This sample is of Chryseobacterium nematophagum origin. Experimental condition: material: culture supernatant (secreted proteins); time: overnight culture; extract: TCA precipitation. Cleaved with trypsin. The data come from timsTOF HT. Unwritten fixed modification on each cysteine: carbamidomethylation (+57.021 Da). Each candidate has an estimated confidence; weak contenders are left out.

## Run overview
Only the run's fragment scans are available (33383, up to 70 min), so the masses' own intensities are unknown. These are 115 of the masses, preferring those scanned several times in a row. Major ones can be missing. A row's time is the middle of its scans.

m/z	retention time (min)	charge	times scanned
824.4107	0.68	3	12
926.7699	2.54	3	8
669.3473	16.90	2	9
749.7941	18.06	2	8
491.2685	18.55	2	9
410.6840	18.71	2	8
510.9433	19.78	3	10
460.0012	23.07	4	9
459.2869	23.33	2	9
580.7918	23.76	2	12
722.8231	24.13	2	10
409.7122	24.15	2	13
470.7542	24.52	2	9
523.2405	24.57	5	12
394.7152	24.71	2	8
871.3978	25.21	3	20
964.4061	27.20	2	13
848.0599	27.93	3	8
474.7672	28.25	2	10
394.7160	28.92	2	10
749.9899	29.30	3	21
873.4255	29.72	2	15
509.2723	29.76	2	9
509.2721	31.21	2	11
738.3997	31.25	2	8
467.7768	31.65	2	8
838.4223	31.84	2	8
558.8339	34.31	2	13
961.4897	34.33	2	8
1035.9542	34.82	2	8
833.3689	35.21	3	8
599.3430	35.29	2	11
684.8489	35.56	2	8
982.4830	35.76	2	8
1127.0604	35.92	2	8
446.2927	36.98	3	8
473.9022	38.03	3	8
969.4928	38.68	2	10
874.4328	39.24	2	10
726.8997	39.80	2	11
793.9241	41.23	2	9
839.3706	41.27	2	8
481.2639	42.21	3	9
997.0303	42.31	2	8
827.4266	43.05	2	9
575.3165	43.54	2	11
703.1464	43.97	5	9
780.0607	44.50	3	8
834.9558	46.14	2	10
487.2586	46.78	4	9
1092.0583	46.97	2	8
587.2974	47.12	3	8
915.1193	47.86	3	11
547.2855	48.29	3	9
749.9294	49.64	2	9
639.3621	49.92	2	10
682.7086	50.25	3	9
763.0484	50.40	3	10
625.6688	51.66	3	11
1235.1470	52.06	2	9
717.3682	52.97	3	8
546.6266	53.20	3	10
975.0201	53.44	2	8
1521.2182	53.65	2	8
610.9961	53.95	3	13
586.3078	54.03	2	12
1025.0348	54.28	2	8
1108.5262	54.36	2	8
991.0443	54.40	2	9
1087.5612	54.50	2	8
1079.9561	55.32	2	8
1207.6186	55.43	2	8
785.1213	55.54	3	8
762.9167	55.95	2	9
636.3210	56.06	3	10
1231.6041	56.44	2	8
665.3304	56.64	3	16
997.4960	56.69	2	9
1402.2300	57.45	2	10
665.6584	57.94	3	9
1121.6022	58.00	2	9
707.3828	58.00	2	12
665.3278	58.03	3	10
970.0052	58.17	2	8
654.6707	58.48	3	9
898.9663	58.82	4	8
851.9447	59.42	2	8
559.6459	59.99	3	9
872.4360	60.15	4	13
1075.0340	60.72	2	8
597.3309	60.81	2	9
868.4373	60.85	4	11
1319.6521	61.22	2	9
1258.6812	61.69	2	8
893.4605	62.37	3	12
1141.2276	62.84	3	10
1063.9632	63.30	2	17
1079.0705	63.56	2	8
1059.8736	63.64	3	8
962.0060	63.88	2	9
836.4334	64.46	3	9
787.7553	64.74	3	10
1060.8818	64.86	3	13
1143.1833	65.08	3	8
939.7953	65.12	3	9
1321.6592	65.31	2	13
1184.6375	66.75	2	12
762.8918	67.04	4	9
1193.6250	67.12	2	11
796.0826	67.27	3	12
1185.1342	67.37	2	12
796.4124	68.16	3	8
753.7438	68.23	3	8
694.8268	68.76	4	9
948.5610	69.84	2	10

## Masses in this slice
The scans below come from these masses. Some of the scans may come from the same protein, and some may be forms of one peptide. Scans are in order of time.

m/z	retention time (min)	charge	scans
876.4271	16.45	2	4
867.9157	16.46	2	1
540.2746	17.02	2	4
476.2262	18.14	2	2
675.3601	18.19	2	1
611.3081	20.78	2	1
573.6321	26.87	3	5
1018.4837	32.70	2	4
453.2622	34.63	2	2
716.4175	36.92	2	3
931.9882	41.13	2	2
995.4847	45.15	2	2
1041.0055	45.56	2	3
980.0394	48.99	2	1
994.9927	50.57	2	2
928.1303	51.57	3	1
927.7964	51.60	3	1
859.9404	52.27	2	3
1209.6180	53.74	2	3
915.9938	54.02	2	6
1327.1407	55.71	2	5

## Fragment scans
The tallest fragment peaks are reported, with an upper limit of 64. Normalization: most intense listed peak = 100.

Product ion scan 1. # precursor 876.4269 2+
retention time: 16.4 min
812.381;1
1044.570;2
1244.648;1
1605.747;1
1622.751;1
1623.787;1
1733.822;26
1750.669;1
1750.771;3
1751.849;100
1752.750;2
Fragment matches: 1044.570: y9; 1244.648: y11; 1623.787: y14; 1605.747: b14; 1751.849: precursor
Leading candidate: QYTDEAPKKTAEENK (prob. 0.90)
Source protein: OmpH family outer membrane protein (D1631_04805, A0A3M7LE65)

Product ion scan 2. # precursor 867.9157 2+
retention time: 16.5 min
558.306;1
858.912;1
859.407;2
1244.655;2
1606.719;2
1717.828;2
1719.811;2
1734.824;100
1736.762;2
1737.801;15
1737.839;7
Fragment matches: 558.306: y10 2+; 1244.655: y11; 858.912: precursor-H2O 2+; 859.407: precursor-NH3 2+; 1734.824: precursor
Leading candidate: (pyro)-QYTDEAPKKTAEENK (prob. 0.60)
Source protein: OmpH family outer membrane protein (D1631_04805, A0A3M7LE65), if the peptide is right

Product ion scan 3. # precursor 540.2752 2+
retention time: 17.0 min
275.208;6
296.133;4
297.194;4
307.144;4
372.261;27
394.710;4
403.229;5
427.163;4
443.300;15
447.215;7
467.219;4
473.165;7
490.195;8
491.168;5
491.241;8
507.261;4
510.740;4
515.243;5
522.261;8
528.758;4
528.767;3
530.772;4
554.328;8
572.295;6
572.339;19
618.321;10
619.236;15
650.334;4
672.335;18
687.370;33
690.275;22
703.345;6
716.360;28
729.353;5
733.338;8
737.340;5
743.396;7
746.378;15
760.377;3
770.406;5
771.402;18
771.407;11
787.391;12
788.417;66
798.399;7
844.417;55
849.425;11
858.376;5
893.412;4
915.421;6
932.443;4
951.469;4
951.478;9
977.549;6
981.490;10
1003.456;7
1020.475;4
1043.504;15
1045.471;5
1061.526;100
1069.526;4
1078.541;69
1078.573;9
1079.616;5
Against scan 1, the neutral mass is about 672.30 Da lighter. Moved by the same mass: that scan's y9 to 372.261 (y3 here), y11 to 572.339 (y5 here), y14 to 951.478 (y8 here).
Fragment matches: 275.208: y2; 372.261: y3; 443.300: y4; 572.339: y5; 687.370: y6; 788.417: y7; 394.710: y7 2+; 951.478: y8; 467.219: b8 2+; 554.328: y5-H2O; 770.406: y7-H2O; 490.195: b4-H2O; 619.236: b5-H2O; 690.275: b6-H2O; 915.421: b8-H2O; 297.194: internal-APK
Leading candidate: QYTDEAPKK (prob. 0.99)
Source protein: OmpH family outer membrane protein (D1631_04805, A0A3M7LE65)

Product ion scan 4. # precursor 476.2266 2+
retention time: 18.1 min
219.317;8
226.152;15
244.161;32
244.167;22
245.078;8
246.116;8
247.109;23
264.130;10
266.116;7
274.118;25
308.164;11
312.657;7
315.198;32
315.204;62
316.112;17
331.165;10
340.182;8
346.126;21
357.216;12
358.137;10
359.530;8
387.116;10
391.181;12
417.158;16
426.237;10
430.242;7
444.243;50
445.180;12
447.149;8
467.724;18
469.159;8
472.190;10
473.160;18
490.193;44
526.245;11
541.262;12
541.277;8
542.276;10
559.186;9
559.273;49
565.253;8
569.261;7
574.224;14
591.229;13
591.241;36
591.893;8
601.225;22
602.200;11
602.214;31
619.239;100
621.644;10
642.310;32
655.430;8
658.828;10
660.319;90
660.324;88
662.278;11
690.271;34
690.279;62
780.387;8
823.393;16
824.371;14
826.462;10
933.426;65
Compared with scan 3, this peptide measures about 128.10 Da lighter. Shifted by that mass: scan 3's y3 to 244.167 (y2 here), y4 to 315.204 (y3 here), y5 to 444.243 (y4 here), y6 to 559.273 (y5 here), y7 to 660.319 (y6 here).
Fragment matches: 244.167: y2; 315.204: y3; 444.243: y4; 559.273: y5; 660.319: y6; 823.393: y7; 426.237: y4-H2O; 541.262: y5-H2O; 642.310: y6-H2O; 274.118: b2-H2O; 490.193: b4-H2O; 619.239: b5-H2O; 690.271: b6-H2O; 264.130: a2; 245.078: internal-DE; 316.112: internal-DEA; 346.126: internal-TDE
Leading candidate: QYTDEAPK (prob. 0.99)
Source protein: OmpH family outer membrane protein (D1631_04805, A0A3M7LE65)

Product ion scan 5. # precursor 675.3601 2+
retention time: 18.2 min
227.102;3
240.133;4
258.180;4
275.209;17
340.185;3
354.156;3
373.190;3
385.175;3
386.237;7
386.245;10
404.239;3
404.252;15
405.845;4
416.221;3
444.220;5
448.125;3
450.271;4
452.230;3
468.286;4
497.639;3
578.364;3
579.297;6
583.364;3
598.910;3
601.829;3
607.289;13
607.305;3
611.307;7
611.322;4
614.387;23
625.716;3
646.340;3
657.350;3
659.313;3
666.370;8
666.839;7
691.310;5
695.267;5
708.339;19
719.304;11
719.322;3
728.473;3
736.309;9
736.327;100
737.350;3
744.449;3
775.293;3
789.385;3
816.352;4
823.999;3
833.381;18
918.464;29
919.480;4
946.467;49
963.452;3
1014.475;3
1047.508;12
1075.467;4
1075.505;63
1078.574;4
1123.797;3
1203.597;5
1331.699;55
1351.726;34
Fragment matches: 275.209: y2; 404.252: y3; 614.387: y5; 1078.574: y9; 373.190: b3; 444.220: b4; 607.289: b5; 736.327: b6; 833.381: b7; 946.467: b8; 1075.505: b9; 1203.597: b10; 258.180: y2-NH3; 386.237: y3-H2O; 719.304: b6-NH3; 816.352: b7-NH3; 918.464: a8; 1047.508: a9; 666.839: precursor-NH3 2+; 227.102: internal-EP; 340.185: internal-EPI; 468.286: internal-PIEK
Leading candidate: RDTAYEPIEKK (prob. 0.99)
Source protein: OmpH family outer membrane protein (D1631_04805, A0A3M7LE65)

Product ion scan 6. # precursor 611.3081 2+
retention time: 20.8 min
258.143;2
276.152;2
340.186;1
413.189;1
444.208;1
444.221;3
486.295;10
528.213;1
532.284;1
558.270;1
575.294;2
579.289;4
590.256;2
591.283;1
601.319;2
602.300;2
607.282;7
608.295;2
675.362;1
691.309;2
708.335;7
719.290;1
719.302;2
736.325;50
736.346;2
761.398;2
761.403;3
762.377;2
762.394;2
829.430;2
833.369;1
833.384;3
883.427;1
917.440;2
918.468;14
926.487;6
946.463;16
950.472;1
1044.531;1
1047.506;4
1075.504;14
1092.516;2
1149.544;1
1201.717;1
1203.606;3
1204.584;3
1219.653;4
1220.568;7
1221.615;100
Against scan 5, the neutral mass is about 128.10 Da lighter. Recurring here: scan 5's b4, b5, b6, b7, b8 and b9. Shifted by that mass: scan 5's y3 to 276.152 (y2 here), y5 to 486.295 (y4 here), y9 to 950.472 (y8 here).
Fragment matches: 276.152: y2; 486.295: y4; 950.472: y8; 444.221: b4; 607.282: b5; 736.325: b6; 833.384: b7; 946.463: b8; 1075.504: b9; 258.143: y2-H2O; 1047.506: y9-H2O; 590.256: b5-NH3; 719.302: b6-NH3; 579.289: a5; 708.335: a6; 918.468: a8; 602.300: precursor-H2O 2+; 1221.615: precursor; 340.186: internal-EPI
Leading candidate: RDTAYEPIEK (prob. 0.99)
Source protein: OmpH family outer membrane protein (D1631_04805, A0A3M7LE65)

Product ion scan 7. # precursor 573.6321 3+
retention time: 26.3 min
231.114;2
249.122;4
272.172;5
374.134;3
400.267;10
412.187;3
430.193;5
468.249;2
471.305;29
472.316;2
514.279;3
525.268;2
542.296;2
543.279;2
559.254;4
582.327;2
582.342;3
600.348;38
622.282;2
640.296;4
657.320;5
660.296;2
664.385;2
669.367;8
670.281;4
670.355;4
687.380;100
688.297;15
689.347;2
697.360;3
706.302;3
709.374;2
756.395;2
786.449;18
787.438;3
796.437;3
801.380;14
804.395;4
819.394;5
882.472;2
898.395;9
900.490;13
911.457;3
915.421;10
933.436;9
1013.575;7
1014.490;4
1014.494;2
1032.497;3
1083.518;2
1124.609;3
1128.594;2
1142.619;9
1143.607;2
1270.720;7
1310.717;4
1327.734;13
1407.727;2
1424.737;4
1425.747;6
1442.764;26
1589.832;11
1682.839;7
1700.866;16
Fragment matches: 272.172: y2; 400.267: y3; 471.305: y4; 600.348: y5; 687.380: y6; 786.449: y7; 900.490: y8; 1013.575: y9; 1142.619: y10; 1270.720: y11; 1327.734: y12; 582.342: y5-H2O; 669.367: y6-H2O; 670.355: y6-NH3; 1124.609: y10-H2O; 1310.717: y12-NH3; 374.134: b3-NH3; 559.254: b5-NH3; 688.297: b6-NH3; 801.380: b7-NH3; 915.421: b8-NH3; 1014.490: b9-NH3; 249.122: a2; 430.193: internal-NVSE
Leading candidate: EFNGKELNVSEAKPR isolated at M+1 (prob. 0.90)
Source protein: RNA-binding protein (D1631_10345, A0A3M7TI25)

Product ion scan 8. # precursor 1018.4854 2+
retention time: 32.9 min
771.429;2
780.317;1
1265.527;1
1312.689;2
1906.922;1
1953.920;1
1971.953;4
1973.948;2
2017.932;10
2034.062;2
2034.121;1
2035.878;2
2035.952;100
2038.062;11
Fragment matches: 780.317: y6; 1265.527: y10; 1906.922: y16; 771.429: b7; 2035.952: precursor
Leading candidate: EAELSKLNEEINQM(ox)Q(deam)DK (prob. 0.20); else EAELSKLNEEINQ(deam)M(ox)QDK (prob. 0.20); else EAELSKLNEEIN(deam)QM(ox)QDK (prob. 0.15)
Source protein: OmpH family outer membrane protein (D1631_04805, A0A3M7LE65), if the peptide is right

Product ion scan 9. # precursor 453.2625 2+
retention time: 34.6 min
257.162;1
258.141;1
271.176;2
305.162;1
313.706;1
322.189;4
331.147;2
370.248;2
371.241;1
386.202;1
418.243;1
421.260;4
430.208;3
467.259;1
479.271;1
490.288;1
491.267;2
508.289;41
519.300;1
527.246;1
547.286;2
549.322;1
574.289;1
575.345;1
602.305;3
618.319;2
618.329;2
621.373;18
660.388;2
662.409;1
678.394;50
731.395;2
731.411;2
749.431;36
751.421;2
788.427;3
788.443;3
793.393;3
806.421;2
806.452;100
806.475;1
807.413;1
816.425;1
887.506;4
Fragment matches: 322.189: y2; 421.260: y3; 508.289: y4; 621.373: y5; 678.394: y6; 749.431: y7; 806.452: y8; 731.411: b8; 305.162: y2-NH3; 491.267: y4-NH3; 660.388: y6-H2O; 788.443: y8-H2O; 467.259: b6-H2O
Leading candidate: VGAGISVFR (prob. 0.99)
Source protein: Type IX secretion system membrane protein PorP/SprF (D1632_05115, A0A3M7LFM6)

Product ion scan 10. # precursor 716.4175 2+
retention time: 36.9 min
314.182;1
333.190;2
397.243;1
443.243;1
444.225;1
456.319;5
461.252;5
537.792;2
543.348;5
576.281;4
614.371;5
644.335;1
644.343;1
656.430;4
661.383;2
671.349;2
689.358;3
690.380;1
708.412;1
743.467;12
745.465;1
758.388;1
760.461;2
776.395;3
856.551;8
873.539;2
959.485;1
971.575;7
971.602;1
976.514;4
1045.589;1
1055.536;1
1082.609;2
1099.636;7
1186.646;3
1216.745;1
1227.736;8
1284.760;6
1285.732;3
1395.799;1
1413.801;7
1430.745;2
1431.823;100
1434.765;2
Fragment matches: 456.319: y4; 543.348: y5; 656.430: y6; 743.467: y7; 856.551: y8; 971.575: y9; 1099.636: y10; 1227.736: y11; 614.371: y11 2+; 1284.760: y12; 333.190: b3; 461.252: b4; 576.281: b5; 689.358: b6; 776.395: b7; 976.514: b9; 1186.646: b11; 1285.732: b12; 1082.609: y10-NH3; 443.243: b4-H2O; 444.225: b4-NH3; 671.349: b6-H2O; 758.388: b7-H2O; 959.485: b9-NH3; 1055.536: b10-H2O; 1431.823: precursor; 314.182: internal-GKQ; 397.243: internal-SPIV
Leading candidate: FGKQDLSISPIVK (prob. 0.99)
Source protein: Type IX secretion system membrane protein PorP/SprF (D1632_05115, A0A3M7LFM6)

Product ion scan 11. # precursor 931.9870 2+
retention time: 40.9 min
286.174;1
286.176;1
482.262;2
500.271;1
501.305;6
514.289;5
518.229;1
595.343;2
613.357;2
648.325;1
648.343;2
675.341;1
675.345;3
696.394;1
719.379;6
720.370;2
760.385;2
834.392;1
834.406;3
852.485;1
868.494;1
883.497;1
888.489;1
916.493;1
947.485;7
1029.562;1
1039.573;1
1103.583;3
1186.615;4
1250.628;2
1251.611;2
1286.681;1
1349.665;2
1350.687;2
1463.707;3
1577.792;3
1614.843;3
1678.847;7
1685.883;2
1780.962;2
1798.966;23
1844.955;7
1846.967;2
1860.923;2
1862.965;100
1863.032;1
Fragment matches: 501.305: y4; 648.343: y5; 719.379: y6; 834.406: y7; 947.485: y8; 1103.583: y10; 1250.628: y11; 1349.665: y12; 675.345: y12 2+; 1577.792: y14; 1678.847: y15; 286.176: b3; 514.289: b5; 613.357: b6; 760.385: b7; 916.493: b9; 1029.562: b10; 883.497: y8-CH4SO; 1186.615: y11-CH4SO; 1614.843: y15-CH4SO; 1685.883: y16-CH4SO; 595.343: b6-H2O; 696.394: b7-CH4SO; 852.485: b9-CH4SO; 888.489: a9; 1862.965: precursor
Leading candidate: IATLDVM(ox)GVLDAM(ox)PEKK (prob. 0.99)
Source protein: OmpH family outer membrane protein (D1631_04805, A0A3M7LE65)

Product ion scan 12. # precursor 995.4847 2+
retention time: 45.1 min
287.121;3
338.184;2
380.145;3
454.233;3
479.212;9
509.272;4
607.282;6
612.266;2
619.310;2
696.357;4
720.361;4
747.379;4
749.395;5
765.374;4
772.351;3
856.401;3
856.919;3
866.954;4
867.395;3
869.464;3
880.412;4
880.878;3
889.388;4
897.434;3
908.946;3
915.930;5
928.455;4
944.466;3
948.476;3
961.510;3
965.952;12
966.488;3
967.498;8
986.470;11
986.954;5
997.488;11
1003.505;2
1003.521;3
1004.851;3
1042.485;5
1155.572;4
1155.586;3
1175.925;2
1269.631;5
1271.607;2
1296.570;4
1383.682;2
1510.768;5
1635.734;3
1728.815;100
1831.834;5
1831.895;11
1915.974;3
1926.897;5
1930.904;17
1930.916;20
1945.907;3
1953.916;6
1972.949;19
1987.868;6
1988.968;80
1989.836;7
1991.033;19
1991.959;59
Fragment matches: 509.272: y4; 765.374: y6; 928.455: y7; 1042.485: y8; 1155.586: y9; 1269.631: y10; 1510.768: y12; 944.466: y15 2+; 380.145: b3; 479.212: b4; 607.282: b5; 720.361: b6; 619.310: y5-H2O; 747.379: y6-H2O; 986.470: precursor-NH3 2+; 1988.968: precursor
Leading candidate: TDYVQLNLNYQQQFSK isolated at M+1 (prob. 0.75); else TDYVQLN(deam)LNYQQQFSK (prob. 0.10)
Source protein: Type IX secretion system membrane protein PorP/SprF (D1632_05115, A0A3M7LFM6)

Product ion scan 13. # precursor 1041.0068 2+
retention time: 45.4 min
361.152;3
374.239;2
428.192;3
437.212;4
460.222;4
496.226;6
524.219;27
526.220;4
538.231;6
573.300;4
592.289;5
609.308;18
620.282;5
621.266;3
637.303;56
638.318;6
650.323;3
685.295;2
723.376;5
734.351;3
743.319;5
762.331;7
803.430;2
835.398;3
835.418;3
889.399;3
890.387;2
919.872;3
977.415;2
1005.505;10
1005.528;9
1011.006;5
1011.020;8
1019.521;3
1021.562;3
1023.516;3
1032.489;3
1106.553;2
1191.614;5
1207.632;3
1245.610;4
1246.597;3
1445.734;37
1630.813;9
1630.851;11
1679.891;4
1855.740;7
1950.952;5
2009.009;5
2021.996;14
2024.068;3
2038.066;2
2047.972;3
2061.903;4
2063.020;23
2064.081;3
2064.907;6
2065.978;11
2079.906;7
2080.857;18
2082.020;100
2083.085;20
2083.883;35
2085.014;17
Fragment matches: 437.212: y3; 650.323: y5; 835.398: y7; 1005.505: y9; 1191.614: y11; 1630.813: y15; 762.331: b7; 890.387: b8; 977.415: b9; 1246.597: b12; 1032.489: precursor-NH3 2+
Leading candidate: FSESPN(deam)VQSVGINANVFDR (prob. 0.70)
Source protein: Type IX secretion system membrane protein PorP/SprF (D1632_05115, A0A3M7LFM6), if the peptide is right

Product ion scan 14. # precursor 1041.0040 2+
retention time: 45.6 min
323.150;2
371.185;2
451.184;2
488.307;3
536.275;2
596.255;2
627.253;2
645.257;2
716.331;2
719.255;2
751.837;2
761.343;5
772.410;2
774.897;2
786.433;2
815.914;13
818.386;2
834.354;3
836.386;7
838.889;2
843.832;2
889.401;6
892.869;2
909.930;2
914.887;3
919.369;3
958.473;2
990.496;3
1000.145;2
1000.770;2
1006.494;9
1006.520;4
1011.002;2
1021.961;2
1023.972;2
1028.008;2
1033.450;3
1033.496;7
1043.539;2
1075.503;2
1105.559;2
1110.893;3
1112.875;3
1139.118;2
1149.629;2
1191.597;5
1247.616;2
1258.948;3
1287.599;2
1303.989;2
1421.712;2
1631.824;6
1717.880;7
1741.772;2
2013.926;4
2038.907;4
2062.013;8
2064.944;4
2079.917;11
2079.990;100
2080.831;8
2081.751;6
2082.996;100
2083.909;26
Fragment matches: 536.275: y4; 836.386: y7; 1006.494: y9; 1105.559: y10; 815.914: y15 2+; 451.184: b4; 761.343: b7; 889.401: b8; 1075.503: b10; 818.386: y7-H2O; 645.257: b6-NH3
Leading candidate: FSESPNVQSVGIN(deam)ANVFDR (prob. 0.45); else FSESPNVQSVGINAN(deam)VFDR (prob. 0.40)
Source protein: Type IX secretion system membrane protein PorP/SprF (D1632_05115, A0A3M7LFM6)

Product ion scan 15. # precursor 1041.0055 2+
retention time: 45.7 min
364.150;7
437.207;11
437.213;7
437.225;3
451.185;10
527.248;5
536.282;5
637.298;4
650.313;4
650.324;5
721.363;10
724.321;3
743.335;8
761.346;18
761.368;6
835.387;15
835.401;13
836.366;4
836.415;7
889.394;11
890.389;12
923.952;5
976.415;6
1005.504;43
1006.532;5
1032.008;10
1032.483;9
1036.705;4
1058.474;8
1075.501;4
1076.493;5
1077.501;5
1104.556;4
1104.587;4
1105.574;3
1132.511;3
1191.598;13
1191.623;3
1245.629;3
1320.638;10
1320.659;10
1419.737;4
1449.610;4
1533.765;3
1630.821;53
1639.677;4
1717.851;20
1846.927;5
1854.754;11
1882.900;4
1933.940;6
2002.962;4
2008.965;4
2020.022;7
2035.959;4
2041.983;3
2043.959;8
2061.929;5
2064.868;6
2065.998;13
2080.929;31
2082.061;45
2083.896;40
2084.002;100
Fragment matches: 437.213: y3; 536.282: y4; 650.324: y5; 721.363: y6; 835.401: y7; 1005.504: y9; 1104.587: y10; 1191.623: y11; 1320.659: y12; 1419.737: y13; 1533.765: y14; 1630.821: y15; 1717.851: y16; 1846.927: y17; 923.952: y17 2+; 1933.940: y18; 364.150: b3; 451.185: b4; 761.346: b7; 890.389: b8; 1076.493: b10; 743.335: b7-H2O; 1058.474: b10-H2O; 1032.008: precursor-H2O 2+; 1032.483: precursor-NH3 2+; 527.248: internal-PNVQ(deam)S; 1077.501: b10 13C
Leading candidate: FSESPNVQ(deam)SVGINANVFDR (prob. 0.99)
Source protein: Type IX secretion system membrane protein PorP/SprF (D1632_05115, A0A3M7LFM6)

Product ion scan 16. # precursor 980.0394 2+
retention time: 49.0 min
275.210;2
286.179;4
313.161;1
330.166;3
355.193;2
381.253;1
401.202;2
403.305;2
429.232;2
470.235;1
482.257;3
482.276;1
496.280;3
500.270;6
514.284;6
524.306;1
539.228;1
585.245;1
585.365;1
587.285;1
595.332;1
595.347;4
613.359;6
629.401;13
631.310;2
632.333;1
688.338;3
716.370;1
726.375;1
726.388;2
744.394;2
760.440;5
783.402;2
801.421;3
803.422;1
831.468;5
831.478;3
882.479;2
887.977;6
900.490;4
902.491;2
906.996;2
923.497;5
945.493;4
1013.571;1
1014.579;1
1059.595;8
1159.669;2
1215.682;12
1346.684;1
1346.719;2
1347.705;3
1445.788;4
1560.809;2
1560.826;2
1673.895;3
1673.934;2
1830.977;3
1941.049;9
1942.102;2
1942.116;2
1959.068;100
Compared with scan 11, the neutral mass is about 96.10 Da heavier. The peaks in common include that scan's b3, b5 and b6. Moved by the same mass: that scan's y11 to 1346.719 (y12 here), y12 to 1445.788 (y13 here), y14 to 1673.895 (y15 here).
Fragment matches: 275.210: y2; 403.305: y3; 629.401: y5; 760.440: y6; 831.478: y7; 1059.595: y9; 1215.682: y11; 1346.719: y12; 1445.788: y13; 1560.809: y14; 1673.895: y15; 887.977: y16 2+; 923.497: y17 2+; 286.179: b3; 514.284: b5; 613.359: b6; 744.394: b7; 801.421: b8; 900.490: b9; 1013.571: b10; 906.996: b17 2+; 381.253: b4-H2O; 496.280: b5-H2O; 595.347: b6-H2O; 726.388: b7-H2O; 783.402: b8-H2O; 882.479: b9-H2O; 585.365: a6; 1959.068: precursor; 330.166: internal-TLD; 401.202: internal-ATLD; 1014.579: b10 13C
Leading candidate: IATLDVMGVLDAMPEKKK (prob. 0.99)
Source protein: OmpH family outer membrane protein (D1631_04805, A0A3M7LE65)

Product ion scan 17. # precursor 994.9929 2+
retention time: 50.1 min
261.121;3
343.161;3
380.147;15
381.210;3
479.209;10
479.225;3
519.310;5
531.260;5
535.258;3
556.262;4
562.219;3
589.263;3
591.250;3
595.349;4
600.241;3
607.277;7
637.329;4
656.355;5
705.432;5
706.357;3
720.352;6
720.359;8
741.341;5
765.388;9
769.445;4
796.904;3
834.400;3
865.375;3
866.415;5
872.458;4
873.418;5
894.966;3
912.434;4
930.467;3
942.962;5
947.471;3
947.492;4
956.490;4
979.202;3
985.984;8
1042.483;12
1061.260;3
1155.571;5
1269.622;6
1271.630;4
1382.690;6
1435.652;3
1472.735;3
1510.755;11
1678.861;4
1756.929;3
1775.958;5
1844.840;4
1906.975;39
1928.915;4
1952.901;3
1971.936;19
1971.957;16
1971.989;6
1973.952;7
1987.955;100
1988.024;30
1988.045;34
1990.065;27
Fragment matches: 381.210: y3; 637.329: y5; 765.388: y6; 1042.483: y8; 1155.571: y9; 1269.622: y10; 1382.690: y11; 1510.755: y12; 380.147: b3; 479.209: b4; 607.277: b5; 720.359: b6; 834.400: b7; 947.492: b8; 796.904: y13-NH3 2+; 589.263: b5-H2O; 930.467: b8-NH3; 985.984: precursor-H2O 2+
Leading candidate: TDYVQLNLNYQQQFSK (prob. 0.99)
Source protein: Type IX secretion system membrane protein PorP/SprF (D1632_05115, A0A3M7LFM6)

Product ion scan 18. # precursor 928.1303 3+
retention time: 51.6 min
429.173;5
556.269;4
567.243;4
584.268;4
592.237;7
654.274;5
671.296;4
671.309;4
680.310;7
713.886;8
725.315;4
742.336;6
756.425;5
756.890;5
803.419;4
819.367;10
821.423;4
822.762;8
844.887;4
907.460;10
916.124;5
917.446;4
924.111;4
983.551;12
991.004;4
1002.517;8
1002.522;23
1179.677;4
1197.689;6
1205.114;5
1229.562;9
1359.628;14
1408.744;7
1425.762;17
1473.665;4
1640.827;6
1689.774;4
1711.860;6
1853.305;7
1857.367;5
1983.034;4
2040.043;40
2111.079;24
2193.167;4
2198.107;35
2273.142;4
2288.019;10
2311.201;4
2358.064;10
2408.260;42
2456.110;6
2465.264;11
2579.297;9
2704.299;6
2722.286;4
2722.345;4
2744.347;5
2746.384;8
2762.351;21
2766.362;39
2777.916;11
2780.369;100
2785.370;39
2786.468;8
Fragment matches: 1002.522: y9; 756.890: y13 2+; 1640.827: y15; 1711.860: y16; 1983.034: y19; 2040.043: y20; 2111.079: y21; 2198.107: y22; 2311.201: y23; 2408.260: y24; 2465.264: y25; 2579.297: y26; 584.268: b6; 671.296: b7; 742.336: b8; 567.243: b6-NH3; 654.274: b7-NH3; 725.315: b8-NH3; 556.269: a6
Leading candidate: DSNGPISAGGITAGASYFIPLSSEGERK isolated at M+1 (prob. 0.90)
Source protein: Type IX secretion system membrane protein PorP/SprF (D1632_05115, A0A3M7LFM6)

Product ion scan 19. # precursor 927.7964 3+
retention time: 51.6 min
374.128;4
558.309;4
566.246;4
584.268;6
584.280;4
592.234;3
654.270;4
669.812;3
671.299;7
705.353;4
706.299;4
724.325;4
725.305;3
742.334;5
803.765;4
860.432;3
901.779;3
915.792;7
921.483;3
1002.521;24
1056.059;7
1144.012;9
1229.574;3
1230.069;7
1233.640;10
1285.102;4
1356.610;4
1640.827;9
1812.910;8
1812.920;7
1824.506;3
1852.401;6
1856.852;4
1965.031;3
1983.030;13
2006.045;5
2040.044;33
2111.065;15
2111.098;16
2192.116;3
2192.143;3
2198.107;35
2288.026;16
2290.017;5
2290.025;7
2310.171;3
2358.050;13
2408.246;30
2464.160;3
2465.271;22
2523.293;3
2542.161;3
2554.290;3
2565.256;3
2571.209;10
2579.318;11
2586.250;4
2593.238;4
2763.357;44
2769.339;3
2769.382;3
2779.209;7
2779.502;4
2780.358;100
Fragment matches: 705.353: y6; 1002.521: y9; 558.309: y10 2+; 1640.827: y15; 1812.910: y17; 1983.030: y19; 2040.044: y20; 2111.065: y21; 2198.107: y22; 2408.246: y24; 2465.271: y25; 2579.318: y26; 374.128: b4; 584.268: b6; 671.299: b7; 742.334: b8; 654.270: b7-NH3; 724.325: b8-H2O; 725.305: b8-NH3
Leading candidate: DSNGPISAGGITAGASYFIPLSSEGERK (prob. 0.90)
Source protein: Type IX secretion system membrane protein PorP/SprF (D1632_05115, A0A3M7LFM6)

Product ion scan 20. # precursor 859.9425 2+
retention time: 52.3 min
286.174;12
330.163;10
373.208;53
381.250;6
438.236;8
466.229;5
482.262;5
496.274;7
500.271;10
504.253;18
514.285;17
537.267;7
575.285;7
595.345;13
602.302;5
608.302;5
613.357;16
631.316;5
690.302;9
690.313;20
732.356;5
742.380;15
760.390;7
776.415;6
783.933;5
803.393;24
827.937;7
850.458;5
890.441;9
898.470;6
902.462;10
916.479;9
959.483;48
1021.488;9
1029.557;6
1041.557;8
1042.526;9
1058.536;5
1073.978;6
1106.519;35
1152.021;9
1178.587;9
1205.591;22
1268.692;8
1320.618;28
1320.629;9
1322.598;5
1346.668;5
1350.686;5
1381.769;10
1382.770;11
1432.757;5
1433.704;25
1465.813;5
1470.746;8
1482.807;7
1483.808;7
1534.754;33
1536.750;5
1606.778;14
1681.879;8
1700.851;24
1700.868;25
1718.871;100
Against scan 11, this peptide measures about 144.09 Da lighter. Shared peaks include scan 11's b3, b5, b6, b7, b9 and b10. Shifted by that mass: scan 11's y5 to 504.253 (y4 here), y6 to 575.285 (y5 here), y7 to 690.313 (y6 here), y8 to 803.393 (y7 here), y10 to 959.483 (y9 here).
Fragment matches: 373.208: y3; 504.253: y4; 575.285: y5; 690.313: y6; 803.393: y7; 902.462: y8; 959.483: y9; 1106.519: y10; 1205.591: y11; 1320.618: y12; 1433.704: y13; 1534.754: y14; 286.174: b3; 514.285: b5; 613.357: b6; 760.390: b7; 916.479: b9; 1029.557: b10; 1346.668: b13; 1042.526: y10-CH4SO; 1470.746: y14-CH4SO; 381.250: b4-H2O; 496.274: b5-H2O; 595.345: b6-H2O; 742.380: b7-H2O; 898.470: b9-H2O; 827.937: precursor-CH4SO 2+; 1718.871: precursor; 330.163: internal-TLD
Leading candidate: IATLDVM(ox)GVLDAMPEK (prob. 0.99)
Source protein: OmpH family outer membrane protein (D1631_04805, A0A3M7LE65)

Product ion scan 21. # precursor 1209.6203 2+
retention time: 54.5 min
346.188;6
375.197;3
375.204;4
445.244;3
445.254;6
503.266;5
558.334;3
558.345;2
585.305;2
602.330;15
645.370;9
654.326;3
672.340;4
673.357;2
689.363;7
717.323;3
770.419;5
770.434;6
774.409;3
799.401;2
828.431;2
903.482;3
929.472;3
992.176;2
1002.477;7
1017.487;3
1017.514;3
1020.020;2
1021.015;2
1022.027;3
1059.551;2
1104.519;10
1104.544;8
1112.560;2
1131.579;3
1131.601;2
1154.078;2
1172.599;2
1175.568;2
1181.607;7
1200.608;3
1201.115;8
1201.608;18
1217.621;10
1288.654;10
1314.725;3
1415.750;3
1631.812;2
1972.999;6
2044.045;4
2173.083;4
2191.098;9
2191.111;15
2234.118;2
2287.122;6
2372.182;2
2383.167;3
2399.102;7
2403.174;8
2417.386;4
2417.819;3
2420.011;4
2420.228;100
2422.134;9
Fragment matches: 346.188: y3; 445.254: y4; 558.334: y5; 645.370: y6; 774.409: y7; 1104.519: y10; 1217.621: y11; 1288.654: y12; 1972.999: y19; 2044.045: y20; 2191.098: y21; 375.204: b3; 503.266: b5; 602.330: b6; 689.363: b7; 1017.487: b10; 1201.608: b12; 1314.725: b13; 1415.750: b14; 2173.083: y21-H2O; 2287.122: y22-NH3; 585.305: b6-NH3; 672.340: b7-NH3; 770.419: b8-H2O; 1112.560: b11-H2O; 1200.608: precursor-H2O 2+; 1201.115: precursor-NH3 2+
Leading candidate: NIFAGVSVNDIALTNDESIVNGR (prob. 0.99)
Source protein: Type IX secretion system membrane protein PorP/SprF (D1632_05115, A0A3M7LFM6)

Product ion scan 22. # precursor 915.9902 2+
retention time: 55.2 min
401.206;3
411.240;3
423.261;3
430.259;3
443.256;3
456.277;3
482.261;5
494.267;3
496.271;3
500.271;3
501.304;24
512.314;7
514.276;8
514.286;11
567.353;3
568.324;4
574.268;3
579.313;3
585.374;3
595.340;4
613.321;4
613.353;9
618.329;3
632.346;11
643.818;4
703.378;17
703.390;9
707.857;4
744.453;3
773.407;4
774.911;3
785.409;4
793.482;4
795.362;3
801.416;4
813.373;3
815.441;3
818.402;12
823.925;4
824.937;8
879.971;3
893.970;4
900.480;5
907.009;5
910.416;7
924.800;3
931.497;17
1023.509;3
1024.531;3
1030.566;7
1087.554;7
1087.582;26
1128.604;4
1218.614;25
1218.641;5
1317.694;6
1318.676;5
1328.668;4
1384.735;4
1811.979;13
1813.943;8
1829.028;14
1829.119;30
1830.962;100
Compared with scan 11, the neutral mass is about 31.99 Da lighter. Shared peaks include scan 11's b5, b6 and y4. Moved by the same mass: scan 11's y11 to 1218.614, y12 to 1317.694.
Fragment matches: 501.304: y4; 632.346: y5; 703.378: y6; 818.402: y7; 931.497: y8; 1030.566: y9; 1087.582: y10; 1218.614: y11; 1317.694: y12; 773.407: y14 2+; 823.925: y15 2+; 514.286: b5; 613.353: b6; 801.416: b8; 900.480: b9; 1128.604: b11; 707.857: y13-H2O 2+; 496.271: b5-H2O; 595.340: b6-H2O; 1830.962: precursor; 401.206: internal-ATLD
Leading candidate: IATLDVMGVLDAMPEKK (prob. 0.99)
Source protein: OmpH family outer membrane protein (D1631_04805, A0A3M7LE65)

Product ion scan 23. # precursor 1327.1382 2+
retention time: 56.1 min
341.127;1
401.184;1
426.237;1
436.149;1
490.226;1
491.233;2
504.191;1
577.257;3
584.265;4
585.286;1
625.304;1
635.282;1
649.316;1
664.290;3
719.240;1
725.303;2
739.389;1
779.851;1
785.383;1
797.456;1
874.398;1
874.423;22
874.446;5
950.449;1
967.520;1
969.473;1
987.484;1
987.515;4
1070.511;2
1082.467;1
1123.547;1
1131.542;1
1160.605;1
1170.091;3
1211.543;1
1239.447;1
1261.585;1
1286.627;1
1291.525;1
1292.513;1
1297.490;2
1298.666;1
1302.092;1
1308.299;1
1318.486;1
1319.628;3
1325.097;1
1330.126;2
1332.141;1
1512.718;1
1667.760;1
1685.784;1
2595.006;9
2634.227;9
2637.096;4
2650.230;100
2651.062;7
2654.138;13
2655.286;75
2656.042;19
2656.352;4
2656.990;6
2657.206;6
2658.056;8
Against scan 19, this peptide measures about 128.11 Da lighter. Recurring here: scan 19's b6. Moved by the same mass: scan 19's y6 to 577.257 (y5 here), y9 to 874.423 (y8 here), y15 to 1512.718 (y14 here).
Fragment matches: 490.226: y4; 577.257: y5; 664.290: y6; 874.423: y8; 987.515: y9; 1512.718: y14; 584.265: b6; 969.473: b11; 1070.511: b12; 1667.760: y16-NH3; 725.303: b8-NH3; 1123.547: b13-H2O
Leading candidate: DSNGPISAGGITAGASYFIPLSSEGER (prob. 0.90)
Source protein: Type IX secretion system membrane protein PorP/SprF (D1632_05115, A0A3M7LFM6)

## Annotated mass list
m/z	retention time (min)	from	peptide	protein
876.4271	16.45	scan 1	QYTDEAPKKTAEENK	OmpH family outer membrane protein (A0A3M7LE65)
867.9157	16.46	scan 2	(pyro)-QYTDEAPKKTAEENK (uncertain)	OmpH family outer membrane protein (A0A3M7LE65), if the peptide is right
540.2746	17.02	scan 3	QYTDEAPKK	OmpH family outer membrane protein (A0A3M7LE65)
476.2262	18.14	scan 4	QYTDEAPK	OmpH family outer membrane protein (A0A3M7LE65)
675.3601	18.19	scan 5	RDTAYEPIEKK	OmpH family outer membrane protein (A0A3M7LE65)
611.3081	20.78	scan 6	RDTAYEPIEK	OmpH family outer membrane protein (A0A3M7LE65)
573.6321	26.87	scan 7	EFNGKELNVSEAKPR isolated at M+1	RNA-binding protein (A0A3M7TI25)
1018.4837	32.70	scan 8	EAELSKLNEEINQM(ox)Q(deam)DK (only a guess)	OmpH family outer membrane protein (A0A3M7LE65), if the peptide is right
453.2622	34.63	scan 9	VGAGISVFR	Type IX secretion system membrane protein PorP/SprF (A0A3M7LFM6)
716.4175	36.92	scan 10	FGKQDLSISPIVK	Type IX secretion system membrane protein PorP/SprF (A0A3M7LFM6)
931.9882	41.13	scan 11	IATLDVM(ox)GVLDAM(ox)PEKK	OmpH family outer membrane protein (A0A3M7LE65)
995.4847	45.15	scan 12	TDYVQLNLNYQQQFSK isolated at M+1 (uncertain)	Type IX secretion system membrane protein PorP/SprF (A0A3M7LFM6)
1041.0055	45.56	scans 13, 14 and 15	FSESPNVQ(deam)SVGINANVFDR	Type IX secretion system membrane protein PorP/SprF (A0A3M7LFM6)
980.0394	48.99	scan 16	IATLDVMGVLDAMPEKKK	OmpH family outer membrane protein (A0A3M7LE65)
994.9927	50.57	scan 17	TDYVQLNLNYQQQFSK	Type IX secretion system membrane protein PorP/SprF (A0A3M7LFM6)
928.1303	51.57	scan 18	DSNGPISAGGITAGASYFIPLSSEGERK isolated at M+1	Type IX secretion system membrane protein PorP/SprF (A0A3M7LFM6)
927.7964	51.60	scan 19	DSNGPISAGGITAGASYFIPLSSEGERK	Type IX secretion system membrane protein PorP/SprF (A0A3M7LFM6)
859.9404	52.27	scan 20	IATLDVM(ox)GVLDAMPEK	OmpH family outer membrane protein (A0A3M7LE65)
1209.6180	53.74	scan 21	NIFAGVSVNDIALTNDESIVNGR	Type IX secretion system membrane protein PorP/SprF (A0A3M7LFM6)
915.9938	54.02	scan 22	IATLDVMGVLDAMPEKK	OmpH family outer membrane protein (A0A3M7LE65)
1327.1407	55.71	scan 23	DSNGPISAGGITAGASYFIPLSSEGER	Type IX secretion system membrane protein PorP/SprF (A0A3M7LFM6)

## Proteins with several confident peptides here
- Scans 1, 3, 4, 5, 6, 11, 16, 20 and 22: 8 peptides of OmpH family outer membrane protein (D1631_04805, A0A3M7LE65). These scans cover residues 25-42, 71-85 and 113-123 of its 166 residues. Scans 2 and 8 may belong here too.
- Scans 9, 10, 12, 14, 15, 17, 18, 19, 21 and 23: 7 peptides of Type IX secretion system membrane protein PorP/SprF (D1632_05115, A0A3M7LFM6). These scans cover residues 45-116, 168-190 and 257-269 of its 315 residues. Scan 13 may belong here too.